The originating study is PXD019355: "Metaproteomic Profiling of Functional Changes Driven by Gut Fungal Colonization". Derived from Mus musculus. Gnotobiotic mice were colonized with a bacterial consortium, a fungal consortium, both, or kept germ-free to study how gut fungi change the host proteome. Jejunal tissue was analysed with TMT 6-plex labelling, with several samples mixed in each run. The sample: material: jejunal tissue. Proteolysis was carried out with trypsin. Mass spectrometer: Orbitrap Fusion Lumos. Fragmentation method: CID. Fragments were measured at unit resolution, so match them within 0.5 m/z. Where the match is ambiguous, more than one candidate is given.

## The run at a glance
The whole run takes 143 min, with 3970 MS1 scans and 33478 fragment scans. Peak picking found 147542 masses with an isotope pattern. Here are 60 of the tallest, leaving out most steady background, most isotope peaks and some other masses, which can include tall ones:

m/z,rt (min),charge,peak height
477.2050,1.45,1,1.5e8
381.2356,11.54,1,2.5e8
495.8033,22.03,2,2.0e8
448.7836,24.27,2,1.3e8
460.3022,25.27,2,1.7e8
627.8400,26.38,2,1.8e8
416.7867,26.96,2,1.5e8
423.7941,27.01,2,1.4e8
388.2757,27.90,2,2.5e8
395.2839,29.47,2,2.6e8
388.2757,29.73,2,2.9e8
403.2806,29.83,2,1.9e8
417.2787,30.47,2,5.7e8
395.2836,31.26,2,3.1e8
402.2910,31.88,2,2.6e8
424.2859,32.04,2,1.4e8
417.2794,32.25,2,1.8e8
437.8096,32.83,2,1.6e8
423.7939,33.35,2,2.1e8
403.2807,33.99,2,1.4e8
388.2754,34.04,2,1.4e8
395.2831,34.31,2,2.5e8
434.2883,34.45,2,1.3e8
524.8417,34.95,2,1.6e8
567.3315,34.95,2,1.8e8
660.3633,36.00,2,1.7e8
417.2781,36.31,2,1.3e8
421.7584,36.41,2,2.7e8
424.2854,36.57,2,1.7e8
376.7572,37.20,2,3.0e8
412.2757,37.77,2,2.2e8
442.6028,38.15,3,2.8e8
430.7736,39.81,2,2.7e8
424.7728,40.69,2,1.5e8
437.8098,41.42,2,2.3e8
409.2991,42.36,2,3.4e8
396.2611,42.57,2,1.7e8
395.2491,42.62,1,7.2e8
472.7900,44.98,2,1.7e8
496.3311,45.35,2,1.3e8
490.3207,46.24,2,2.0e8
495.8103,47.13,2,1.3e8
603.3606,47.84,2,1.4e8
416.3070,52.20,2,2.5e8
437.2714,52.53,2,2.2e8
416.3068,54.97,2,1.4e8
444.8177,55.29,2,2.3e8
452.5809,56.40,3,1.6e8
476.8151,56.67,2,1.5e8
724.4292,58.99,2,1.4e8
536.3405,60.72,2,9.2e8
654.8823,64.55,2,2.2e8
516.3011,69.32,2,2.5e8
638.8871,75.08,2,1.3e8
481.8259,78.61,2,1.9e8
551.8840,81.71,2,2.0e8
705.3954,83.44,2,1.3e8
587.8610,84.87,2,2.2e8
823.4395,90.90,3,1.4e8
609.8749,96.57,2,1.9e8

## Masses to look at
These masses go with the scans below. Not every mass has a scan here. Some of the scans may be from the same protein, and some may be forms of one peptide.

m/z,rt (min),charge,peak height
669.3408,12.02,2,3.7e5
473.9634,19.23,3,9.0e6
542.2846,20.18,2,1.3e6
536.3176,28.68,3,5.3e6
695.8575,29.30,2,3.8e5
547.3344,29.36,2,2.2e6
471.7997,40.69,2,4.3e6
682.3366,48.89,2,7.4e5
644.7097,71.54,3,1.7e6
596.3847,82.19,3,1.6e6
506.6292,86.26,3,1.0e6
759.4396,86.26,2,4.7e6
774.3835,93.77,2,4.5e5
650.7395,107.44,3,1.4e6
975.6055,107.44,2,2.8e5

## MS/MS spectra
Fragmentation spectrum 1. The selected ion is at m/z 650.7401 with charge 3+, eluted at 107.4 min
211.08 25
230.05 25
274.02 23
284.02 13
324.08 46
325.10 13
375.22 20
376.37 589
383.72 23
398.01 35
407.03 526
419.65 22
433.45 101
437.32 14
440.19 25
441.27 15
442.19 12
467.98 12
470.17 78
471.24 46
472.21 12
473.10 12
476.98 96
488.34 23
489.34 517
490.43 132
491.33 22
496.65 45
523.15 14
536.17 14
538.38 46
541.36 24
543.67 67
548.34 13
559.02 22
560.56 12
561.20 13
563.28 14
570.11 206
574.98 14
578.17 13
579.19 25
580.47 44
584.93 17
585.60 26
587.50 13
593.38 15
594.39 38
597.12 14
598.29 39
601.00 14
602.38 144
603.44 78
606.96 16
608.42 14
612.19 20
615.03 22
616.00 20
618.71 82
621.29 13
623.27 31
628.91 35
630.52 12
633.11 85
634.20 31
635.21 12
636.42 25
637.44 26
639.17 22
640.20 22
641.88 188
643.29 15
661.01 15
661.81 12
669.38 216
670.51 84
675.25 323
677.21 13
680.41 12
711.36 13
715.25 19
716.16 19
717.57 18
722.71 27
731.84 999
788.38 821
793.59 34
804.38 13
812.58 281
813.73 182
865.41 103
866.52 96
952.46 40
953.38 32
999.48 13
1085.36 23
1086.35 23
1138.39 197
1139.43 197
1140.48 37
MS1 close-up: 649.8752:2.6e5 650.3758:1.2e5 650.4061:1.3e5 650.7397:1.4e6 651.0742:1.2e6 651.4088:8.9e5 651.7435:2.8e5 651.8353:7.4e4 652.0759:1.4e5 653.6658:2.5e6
Labelled peaks: 376.37 -> y1 +K[+229.1629], 489.34 -> y2 +L, 602.38 -> y3 +L, 812.58 -> y5 +PL, 407.03 -> y5++, 641.88 -> y10++, 440.19 -> b2 +[+229.1629]-PL, 541.36 -> b3 +T, 669.38 -> b4 +Q, 865.41 -> b6 +PV, 433.45 -> b6++, 952.46 -> b7 +S, 476.98 -> b7++, 570.11 -> b9++ +GE, 618.71 -> b10++ +P, 675.25 -> b11++ +L, 731.84 -> b12++ +L, 788.38 -> b13++ +L, 490.43 -> y2 M+1, 670.51 -> b4 M+1, 813.73 -> y5 M+1
Best match: [+229.1629]-PLTQPVSGEPLLLK[+229.1629] [0.99]

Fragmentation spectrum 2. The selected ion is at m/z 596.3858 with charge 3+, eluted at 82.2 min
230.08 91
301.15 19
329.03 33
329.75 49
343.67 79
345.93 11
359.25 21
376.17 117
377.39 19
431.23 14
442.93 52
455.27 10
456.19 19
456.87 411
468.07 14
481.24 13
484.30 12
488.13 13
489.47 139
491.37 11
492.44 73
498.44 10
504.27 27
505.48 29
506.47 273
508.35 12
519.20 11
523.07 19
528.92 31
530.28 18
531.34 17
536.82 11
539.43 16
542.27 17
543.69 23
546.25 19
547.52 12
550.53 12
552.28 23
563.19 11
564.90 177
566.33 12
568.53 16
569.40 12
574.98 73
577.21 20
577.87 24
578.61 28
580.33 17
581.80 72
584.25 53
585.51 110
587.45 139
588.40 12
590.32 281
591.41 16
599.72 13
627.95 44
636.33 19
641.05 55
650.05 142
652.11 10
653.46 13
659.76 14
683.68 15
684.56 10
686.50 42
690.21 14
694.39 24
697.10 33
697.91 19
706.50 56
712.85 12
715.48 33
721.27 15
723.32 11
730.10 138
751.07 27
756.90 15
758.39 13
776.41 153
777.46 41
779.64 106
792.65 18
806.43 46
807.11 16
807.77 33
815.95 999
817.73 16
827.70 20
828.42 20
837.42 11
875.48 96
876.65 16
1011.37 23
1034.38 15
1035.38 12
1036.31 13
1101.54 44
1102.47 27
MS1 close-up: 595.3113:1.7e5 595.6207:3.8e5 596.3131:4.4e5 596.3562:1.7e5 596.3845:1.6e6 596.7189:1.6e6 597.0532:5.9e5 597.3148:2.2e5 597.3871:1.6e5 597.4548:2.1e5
Labelled peaks: 376.17 -> y1 +K[+229.1629], 489.47 -> y2 +L, 590.32 -> y3 +T, 776.41 -> y4 +W, 875.48 -> y5 +V, 1101.54 -> y7 +PE, 730.10 -> y8++ +K[+229.1629], 329.03 -> b1 +[+229.1629]-V, 686.50 -> b2 +K[+229.1629], 343.67 -> b2++, 456.87 -> b4++ +PE, 506.47 -> b5++ +V, 650.05 -> b7++ +WT, 706.50 -> b8++ +L, 359.25 -> y1-NH3, 591.41 -> y3 M+1, 777.46 -> y4 M+1, 876.65 -> y5 M+1, 1102.47 -> y7 M+1
Best match: [+229.1629]-VK[+229.1629]PEVWTLK[+229.1629] [0.99]

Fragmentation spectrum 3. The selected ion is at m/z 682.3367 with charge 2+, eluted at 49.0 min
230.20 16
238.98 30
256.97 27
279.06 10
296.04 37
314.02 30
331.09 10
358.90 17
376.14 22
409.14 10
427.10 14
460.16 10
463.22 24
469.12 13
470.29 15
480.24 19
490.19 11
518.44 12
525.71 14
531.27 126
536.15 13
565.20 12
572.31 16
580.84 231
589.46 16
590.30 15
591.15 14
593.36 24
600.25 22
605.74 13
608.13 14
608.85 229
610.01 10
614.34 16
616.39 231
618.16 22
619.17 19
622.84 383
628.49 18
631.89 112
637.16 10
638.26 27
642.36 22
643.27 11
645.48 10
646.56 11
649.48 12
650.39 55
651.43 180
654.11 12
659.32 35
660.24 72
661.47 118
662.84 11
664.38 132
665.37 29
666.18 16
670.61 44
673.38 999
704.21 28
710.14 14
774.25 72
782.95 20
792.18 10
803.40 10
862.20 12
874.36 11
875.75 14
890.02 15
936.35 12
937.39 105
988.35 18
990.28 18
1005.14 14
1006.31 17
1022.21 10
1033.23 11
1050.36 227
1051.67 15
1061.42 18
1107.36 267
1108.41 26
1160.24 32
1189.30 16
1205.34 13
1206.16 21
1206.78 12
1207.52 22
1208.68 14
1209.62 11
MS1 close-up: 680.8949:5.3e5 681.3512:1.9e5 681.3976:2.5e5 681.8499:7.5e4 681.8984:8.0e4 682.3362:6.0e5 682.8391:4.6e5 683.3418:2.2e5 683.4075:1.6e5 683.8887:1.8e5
Labelled peaks: 256.97 -> y2 +HT, 314.02 -> y3 +G, 704.21 -> y6 +NYL, 531.27 -> b3 +[+229.1629]-ETA, 660.24 -> b4 +E, 774.25 -> b5 +N, 937.39 -> b6 +Y, 1050.36 -> b7 +L, 1107.36 -> b8 +G, 622.84 -> b9++ +H, 238.98 -> y2-H2O, 296.04 -> y3-H2O, 642.36 -> b4-H2O, 673.38 -> parent-H2O++, 643.27 -> b4-H2O M+1, 1108.41 -> b8 M+1
Best match: [+229.1629]-ETAENYLGHT [0.99]

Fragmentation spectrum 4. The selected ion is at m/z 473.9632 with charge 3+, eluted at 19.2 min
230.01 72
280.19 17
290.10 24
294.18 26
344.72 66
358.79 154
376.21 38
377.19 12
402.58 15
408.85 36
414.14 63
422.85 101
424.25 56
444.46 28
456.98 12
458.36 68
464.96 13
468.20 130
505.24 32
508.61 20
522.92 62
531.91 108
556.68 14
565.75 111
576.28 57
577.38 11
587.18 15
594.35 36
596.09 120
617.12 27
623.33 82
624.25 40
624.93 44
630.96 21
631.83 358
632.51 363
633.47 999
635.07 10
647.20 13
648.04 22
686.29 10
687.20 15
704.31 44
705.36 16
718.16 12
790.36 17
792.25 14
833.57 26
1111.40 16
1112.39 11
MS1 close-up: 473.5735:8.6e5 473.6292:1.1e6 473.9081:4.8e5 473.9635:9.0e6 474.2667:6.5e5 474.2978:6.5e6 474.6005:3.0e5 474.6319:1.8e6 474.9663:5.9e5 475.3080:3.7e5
Labelled peaks: 376.21 -> y1 +K[+229.1629], 358.79 -> y4++ +ALR, 458.36 -> b2 +[+229.1629]-DI, 704.31 -> b4 +M[+15.9949]V, 522.92 -> b7++ +ALR, 468.20 -> parent-H2O+++, 377.19 -> y1 M+1, 705.36 -> b4 M+1
Best match: [+229.1629]-DIM[+15.9949]VALRK[+229.1629] [0.55] / [+229.1629]-K[+229.1629]EGSSPK[+229.1629] [0.15]
Different peptides fit this precursor.

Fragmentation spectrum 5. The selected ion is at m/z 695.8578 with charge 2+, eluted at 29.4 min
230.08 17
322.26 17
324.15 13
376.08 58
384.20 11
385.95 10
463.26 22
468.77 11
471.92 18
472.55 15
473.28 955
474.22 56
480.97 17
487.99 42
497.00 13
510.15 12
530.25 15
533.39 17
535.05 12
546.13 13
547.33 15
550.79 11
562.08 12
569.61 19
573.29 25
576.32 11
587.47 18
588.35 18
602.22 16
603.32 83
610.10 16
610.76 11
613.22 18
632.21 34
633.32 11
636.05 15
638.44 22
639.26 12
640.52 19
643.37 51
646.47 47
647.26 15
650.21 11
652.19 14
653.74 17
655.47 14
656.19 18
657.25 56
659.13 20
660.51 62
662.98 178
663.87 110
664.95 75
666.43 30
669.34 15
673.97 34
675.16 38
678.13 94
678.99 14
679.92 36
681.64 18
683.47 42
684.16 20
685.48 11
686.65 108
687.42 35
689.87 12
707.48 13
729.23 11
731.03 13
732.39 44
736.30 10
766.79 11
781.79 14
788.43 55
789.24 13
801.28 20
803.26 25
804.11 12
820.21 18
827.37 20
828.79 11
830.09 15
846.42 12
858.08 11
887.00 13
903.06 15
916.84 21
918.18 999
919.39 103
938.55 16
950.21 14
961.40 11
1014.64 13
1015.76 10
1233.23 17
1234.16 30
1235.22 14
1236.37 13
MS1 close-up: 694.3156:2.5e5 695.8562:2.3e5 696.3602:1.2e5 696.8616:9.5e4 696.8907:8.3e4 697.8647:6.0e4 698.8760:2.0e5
Labelled peaks: 376.08 -> y1 +K[+229.1629], 473.28 -> y2 +P, 788.43 -> y5 +EAD, 603.32 -> b3 +[+229.1629]-EED, 732.39 -> b4 +E, 803.26 -> b5 +A, 918.18 -> b6 +D, 686.65 -> parent-H2O++, 474.22 -> y2 M+1, 789.24 -> y5 M+1, 804.11 -> b5 M+1
Best match: [+229.1629]-EEDEADPK[+229.1629] [0.98]

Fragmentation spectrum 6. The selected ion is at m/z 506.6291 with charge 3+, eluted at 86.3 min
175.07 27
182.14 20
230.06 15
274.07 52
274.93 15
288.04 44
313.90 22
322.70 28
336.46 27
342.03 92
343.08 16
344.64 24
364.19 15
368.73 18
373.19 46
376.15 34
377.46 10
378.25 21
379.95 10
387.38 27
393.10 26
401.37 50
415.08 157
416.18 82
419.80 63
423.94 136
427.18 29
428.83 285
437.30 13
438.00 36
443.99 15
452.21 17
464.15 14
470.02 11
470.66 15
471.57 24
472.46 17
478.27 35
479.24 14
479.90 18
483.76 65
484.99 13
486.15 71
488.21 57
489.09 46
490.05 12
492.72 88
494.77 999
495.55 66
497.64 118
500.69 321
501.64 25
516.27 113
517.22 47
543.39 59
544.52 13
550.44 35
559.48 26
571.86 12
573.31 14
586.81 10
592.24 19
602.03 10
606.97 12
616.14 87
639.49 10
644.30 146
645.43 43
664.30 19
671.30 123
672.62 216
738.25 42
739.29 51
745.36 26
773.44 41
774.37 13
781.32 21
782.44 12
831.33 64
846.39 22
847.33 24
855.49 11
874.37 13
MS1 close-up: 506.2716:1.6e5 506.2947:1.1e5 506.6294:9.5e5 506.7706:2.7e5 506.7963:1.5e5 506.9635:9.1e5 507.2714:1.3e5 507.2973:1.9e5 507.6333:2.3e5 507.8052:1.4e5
Labelled peaks: 175.07 -> y1 +R, 401.37 -> y3 +IL, 516.27 -> y4 +D, 644.30 -> y5 +Q, 322.70 -> y5++, 745.36 -> y6 +T, 373.19 -> y6++, 846.39 -> y7 +T, 423.94 -> y7++, 543.39 -> b3 +[+229.1629]-LTV, 773.44 -> b5 +ET, 616.14 -> b9++, 428.83 -> b6-H2O++, 492.72 -> b7-H2O++, 415.08 -> y7-H2O++ or y7-NH3++, 672.62 -> b10++ or b4, 500.69 -> parent-H2O+++, 517.22 -> y4 M+1, 544.52 -> b3 M+1, 645.43 -> y5 M+1, 774.37 -> b5 M+1
Best match: [+229.1629]-LTVETTQDILR [0.99]

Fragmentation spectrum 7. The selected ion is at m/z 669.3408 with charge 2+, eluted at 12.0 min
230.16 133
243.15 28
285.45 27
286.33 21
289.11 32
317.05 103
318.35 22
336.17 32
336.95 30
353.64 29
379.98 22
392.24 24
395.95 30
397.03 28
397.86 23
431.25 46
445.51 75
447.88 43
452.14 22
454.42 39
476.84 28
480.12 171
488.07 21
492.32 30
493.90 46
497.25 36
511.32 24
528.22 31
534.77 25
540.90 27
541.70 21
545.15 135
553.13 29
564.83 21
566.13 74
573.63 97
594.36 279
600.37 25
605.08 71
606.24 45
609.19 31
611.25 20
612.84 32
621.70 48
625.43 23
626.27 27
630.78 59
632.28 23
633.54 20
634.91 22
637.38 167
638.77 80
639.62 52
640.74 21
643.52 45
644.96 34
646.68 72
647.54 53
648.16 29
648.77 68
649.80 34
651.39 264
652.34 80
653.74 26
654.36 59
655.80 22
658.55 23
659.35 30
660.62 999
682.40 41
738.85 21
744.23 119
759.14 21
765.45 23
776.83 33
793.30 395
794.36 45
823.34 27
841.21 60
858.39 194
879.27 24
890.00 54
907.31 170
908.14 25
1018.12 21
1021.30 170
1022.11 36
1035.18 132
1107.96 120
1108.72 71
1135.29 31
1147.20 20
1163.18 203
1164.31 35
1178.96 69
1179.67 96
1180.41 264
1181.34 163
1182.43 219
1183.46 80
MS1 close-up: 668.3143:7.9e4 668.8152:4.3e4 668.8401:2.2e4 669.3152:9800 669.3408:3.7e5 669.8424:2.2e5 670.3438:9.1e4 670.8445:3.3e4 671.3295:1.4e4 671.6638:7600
Labelled peaks: 431.25 -> y3 +QQR, 545.15 -> y4 +N, 744.23 -> y6 +AQ, 858.39 -> y7 +N, 1021.30 -> y8 +Y, 317.05 -> b1 +[+229.1629]-S, 480.12 -> b2 +Y, 594.36 -> b3 +N, 793.30 -> b5 +AQ, 907.31 -> b6 +N, 841.21 -> y7-NH3, 648.16 -> b4-NH3, 289.11 -> a1, 452.14 -> a2, 566.13 -> a3, 660.62 -> parent-H2O++, 794.36 -> b5 M+1, 908.14 -> b6 M+1, 1022.11 -> y8 M+1
Best match: [+229.1629]-SYNAQNQQR [0.99]

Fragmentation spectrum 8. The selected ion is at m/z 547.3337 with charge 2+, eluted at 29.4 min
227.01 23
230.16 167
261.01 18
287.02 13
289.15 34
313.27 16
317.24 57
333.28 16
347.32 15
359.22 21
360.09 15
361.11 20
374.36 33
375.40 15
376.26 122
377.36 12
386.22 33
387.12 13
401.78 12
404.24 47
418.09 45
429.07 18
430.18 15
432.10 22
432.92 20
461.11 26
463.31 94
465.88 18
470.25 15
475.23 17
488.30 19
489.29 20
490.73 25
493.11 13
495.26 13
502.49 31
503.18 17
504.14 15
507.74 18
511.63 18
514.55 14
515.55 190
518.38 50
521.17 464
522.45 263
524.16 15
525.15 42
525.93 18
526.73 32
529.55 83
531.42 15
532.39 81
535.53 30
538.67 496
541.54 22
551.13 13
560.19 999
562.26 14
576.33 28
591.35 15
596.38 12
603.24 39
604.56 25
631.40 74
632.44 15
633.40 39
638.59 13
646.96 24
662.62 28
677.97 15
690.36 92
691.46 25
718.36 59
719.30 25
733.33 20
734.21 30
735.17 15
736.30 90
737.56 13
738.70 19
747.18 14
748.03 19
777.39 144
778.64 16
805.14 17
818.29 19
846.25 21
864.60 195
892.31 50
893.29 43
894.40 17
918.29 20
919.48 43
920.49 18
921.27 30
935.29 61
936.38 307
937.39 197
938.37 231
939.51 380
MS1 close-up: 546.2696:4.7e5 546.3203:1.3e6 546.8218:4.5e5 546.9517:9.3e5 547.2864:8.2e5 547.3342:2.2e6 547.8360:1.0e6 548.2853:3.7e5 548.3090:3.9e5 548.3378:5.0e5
Labelled peaks: 463.31 -> y2 +SK[+229.1629], 576.33 -> y3 +L, 633.40 -> y4 +G, 690.36 -> y5 +G, 777.39 -> y6 +S, 317.24 -> b1 +[+229.1629]-S, 404.24 -> b2 +S, 518.38 -> b4 +GG, 631.40 -> b5 +L, 718.36 -> b6 +S, 359.22 -> y1-NH3, 386.22 -> b2-H2O, 289.15 -> a1, 376.26 -> y1 or a2, 538.67 -> parent-H2O++, 632.44 -> b5 M+1, 691.46 -> y5 M+1, 719.30 -> b6 M+1
Best match: [+229.1629]-SSGGLSK[+229.1629] [0.98]

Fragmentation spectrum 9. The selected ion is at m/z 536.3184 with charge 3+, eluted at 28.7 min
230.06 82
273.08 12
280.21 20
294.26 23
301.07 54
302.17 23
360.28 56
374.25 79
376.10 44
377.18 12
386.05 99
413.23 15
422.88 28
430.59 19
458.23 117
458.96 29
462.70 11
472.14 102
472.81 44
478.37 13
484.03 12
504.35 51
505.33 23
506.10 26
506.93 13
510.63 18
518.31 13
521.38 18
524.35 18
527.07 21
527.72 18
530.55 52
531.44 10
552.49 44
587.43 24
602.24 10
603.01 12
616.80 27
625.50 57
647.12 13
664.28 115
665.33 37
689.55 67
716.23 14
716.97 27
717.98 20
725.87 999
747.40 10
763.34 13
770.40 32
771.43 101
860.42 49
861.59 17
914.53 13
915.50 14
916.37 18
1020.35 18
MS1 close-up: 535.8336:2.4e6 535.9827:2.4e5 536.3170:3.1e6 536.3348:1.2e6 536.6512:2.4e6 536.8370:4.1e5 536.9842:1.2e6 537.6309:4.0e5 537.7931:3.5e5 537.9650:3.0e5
Labelled peaks: 376.10 -> y1 +K[+229.1629], 504.35 -> y2 +Q, 664.28 -> y3 +C[+57.0215], 860.42 -> y5 +PV, 587.43 -> b1 +[+229.1629]-K[+229.1629], 294.26 -> b1++, 422.88 -> b3++ +C[+57.0215]P, 472.14 -> b4++ +V, 552.49 -> b5++ +C[+57.0215], 377.18 -> y1 M+1, 505.33 -> y2 M+1, 665.33 -> y3 M+1, 861.59 -> y5 M+1
Best match: [+229.1629]-K[+229.1629]C[+57.0215]PVC[+57.0215]QK[+229.1629] [0.99]

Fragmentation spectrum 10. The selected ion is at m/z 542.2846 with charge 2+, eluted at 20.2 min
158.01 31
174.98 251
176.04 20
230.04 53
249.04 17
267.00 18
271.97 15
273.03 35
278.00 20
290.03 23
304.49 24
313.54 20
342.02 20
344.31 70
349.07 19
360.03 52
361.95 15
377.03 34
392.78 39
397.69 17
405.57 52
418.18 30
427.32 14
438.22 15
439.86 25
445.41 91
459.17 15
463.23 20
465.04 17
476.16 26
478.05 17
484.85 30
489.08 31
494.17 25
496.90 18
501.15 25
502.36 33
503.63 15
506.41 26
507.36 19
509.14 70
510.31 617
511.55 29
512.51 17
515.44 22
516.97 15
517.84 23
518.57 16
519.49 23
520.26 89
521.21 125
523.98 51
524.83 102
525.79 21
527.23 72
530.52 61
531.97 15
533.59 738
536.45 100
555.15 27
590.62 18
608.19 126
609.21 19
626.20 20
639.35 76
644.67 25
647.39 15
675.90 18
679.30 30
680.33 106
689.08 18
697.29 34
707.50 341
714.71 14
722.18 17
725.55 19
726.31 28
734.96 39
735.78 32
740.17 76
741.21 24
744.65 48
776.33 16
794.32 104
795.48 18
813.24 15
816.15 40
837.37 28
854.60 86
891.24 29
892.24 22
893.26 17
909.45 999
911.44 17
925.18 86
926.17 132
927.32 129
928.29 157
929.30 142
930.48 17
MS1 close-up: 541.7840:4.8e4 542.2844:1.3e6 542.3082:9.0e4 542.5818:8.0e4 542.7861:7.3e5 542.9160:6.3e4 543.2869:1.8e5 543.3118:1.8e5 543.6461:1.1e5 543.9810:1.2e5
Labelled peaks: 174.98 -> y1 +R, 290.03 -> y2 +D, 377.03 -> y3 +S, 476.16 -> y4 +V, 639.35 -> y5 +Y, 344.31 -> b1 +[+229.1629]-N, 445.41 -> b2 +T, 608.19 -> b3 +Y, 707.50 -> b4 +V, 794.32 -> b5 +S, 909.45 -> b6 +D, 533.59 -> parent-H2O++, 609.21 -> b3 M+1, 795.48 -> b5 M+1
Best match: [+229.1629]-NTYVSDR [0.99]

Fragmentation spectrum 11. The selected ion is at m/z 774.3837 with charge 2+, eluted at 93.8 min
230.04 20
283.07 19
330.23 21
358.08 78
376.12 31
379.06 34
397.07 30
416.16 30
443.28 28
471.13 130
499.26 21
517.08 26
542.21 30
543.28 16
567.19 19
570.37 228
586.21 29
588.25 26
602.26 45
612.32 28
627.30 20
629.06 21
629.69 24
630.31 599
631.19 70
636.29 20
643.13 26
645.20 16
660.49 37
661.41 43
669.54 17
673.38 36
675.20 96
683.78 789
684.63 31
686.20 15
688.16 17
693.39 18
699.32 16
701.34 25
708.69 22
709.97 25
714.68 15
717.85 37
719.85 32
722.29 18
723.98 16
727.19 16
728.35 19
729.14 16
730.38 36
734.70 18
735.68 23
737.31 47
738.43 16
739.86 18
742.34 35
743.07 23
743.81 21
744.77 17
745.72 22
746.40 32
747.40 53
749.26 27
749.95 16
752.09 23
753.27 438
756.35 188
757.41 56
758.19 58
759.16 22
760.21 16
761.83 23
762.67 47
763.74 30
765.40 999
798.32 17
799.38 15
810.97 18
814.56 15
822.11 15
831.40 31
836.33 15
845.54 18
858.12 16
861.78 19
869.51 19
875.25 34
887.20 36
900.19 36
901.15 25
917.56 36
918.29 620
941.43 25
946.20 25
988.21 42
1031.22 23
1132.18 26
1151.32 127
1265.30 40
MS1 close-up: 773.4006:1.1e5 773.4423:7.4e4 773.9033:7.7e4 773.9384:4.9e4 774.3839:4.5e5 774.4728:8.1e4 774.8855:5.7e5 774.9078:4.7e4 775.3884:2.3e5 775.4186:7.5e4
Labelled peaks: 397.07 -> y3 +NTY, 918.29 -> y7, 1031.22 -> y8 +L, 1132.18 -> y9 +T, 416.16 -> b2 +[+229.1629]-SV, 517.08 -> b3 +T, 630.31 -> b4 +L, 887.20 -> b6 +PC[+57.0215], 988.21 -> b7 +T, 1151.32 -> b8 +Y, 1265.30 -> b9 +N, 643.13 -> y5-H2O, 900.19 -> y7-H2O, 602.26 -> a4, 765.40 -> parent-H2O++, 631.19 -> b4 M+1
Best match: [+229.1629]-SVTLPC[+57.0215]TYNTY [0.99]

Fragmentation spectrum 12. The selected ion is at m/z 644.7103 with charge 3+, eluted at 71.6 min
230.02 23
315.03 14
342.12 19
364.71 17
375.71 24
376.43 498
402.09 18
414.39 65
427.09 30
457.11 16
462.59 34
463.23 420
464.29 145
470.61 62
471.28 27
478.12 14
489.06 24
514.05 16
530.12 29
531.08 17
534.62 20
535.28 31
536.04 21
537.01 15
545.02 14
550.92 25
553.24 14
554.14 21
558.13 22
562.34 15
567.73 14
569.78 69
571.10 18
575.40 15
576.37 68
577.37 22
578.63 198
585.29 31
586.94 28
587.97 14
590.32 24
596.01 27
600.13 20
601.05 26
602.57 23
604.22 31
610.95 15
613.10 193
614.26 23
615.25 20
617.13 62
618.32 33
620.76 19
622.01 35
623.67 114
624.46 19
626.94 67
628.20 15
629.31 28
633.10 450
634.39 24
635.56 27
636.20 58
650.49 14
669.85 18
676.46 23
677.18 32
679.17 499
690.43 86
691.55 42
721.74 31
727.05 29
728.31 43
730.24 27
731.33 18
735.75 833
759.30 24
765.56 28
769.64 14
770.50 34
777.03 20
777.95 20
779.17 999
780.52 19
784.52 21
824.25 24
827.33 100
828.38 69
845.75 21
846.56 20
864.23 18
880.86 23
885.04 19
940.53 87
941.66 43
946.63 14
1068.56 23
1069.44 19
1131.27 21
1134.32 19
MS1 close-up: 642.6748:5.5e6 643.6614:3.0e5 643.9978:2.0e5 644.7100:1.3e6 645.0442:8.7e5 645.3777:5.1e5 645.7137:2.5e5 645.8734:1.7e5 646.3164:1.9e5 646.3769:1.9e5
Compared with scan 8, the neutral mass is about 838.46 Da heavier. The peaks in common include that scan's y2, y3 and y5.
Labelled peaks: 376.43 -> y1 +K[+229.1629], 463.23 -> y2 +S, 576.37 -> y3 +L, 690.43 -> y5 +GG, 728.31 -> b4, 827.33 -> b5 +V, 940.53 -> b6 +I, 1068.56 -> b7 +Q, 578.63 -> b8++ +S, 679.17 -> b11++ +SGG, 735.75 -> b12++ +L, 779.17 -> b13++ +S, 613.10 -> b9-H2O++, 464.29 -> y2 M+1, 577.37 -> y3 M+1, 691.55 -> y5 M+1, 941.66 -> b6 M+1, 1069.44 -> b7 M+1
Best match: [+229.1629]-EQQIVIQSSGGLSK[+229.1629] [0.99]

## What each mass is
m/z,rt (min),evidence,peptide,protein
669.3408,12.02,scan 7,[+229.1629]-SYNAQNQQR,Gpa33
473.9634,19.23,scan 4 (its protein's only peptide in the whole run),[+229.1629]-DIM[+15.9949]VALRK[+229.1629] (uncertain),"Or10ag57, if the peptide is right (rests on one peptide)"
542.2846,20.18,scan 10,[+229.1629]-NTYVSDR,Gpa33
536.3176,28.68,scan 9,[+229.1629]-K[+229.1629]C[+57.0215]PVC[+57.0215]QK[+229.1629],Defa38
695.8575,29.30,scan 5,[+229.1629]-EEDEADPK[+229.1629],Ptms
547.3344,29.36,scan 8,[+229.1629]-SSGGLSK[+229.1629],Hspa9 (or a close relative)
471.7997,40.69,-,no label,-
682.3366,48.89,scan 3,[+229.1629]-ETAENYLGHT,Hspa9
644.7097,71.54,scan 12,[+229.1629]-EQQIVIQSSGGLSK[+229.1629],Hspa9
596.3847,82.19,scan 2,[+229.1629]-VK[+229.1629]PEVWTLK[+229.1629],Psme2
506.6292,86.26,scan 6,[+229.1629]-LTVETTQDILR,Gpa33
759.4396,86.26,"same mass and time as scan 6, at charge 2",[+229.1629]-LTVETTQDILR,Gpa33
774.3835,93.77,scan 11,[+229.1629]-SVTLPC[+57.0215]TYNTY,Gpa33
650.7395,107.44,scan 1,[+229.1629]-PLTQPVSGEPLLLK[+229.1629],Gpa33
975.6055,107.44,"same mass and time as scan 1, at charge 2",[+229.1629]-PLTQPVSGEPLLLK[+229.1629],Gpa33

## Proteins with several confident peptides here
- Scans 1, 6, 7, 10 and 11: 5 peptides of Cell surface A33 antigen (Gpa33, Q9JKA5). These scans cover residues 22-32, 38-52 and 177-199 of its 319 residues.
- Scans 3, 8 and 12: 3 peptides of Stress-70 protein, mitochondrial (Hspa9, P38647). These scans cover residues 176-185 and 542-555 of its 679 residues. 1 of the peptides could also come from a close relative.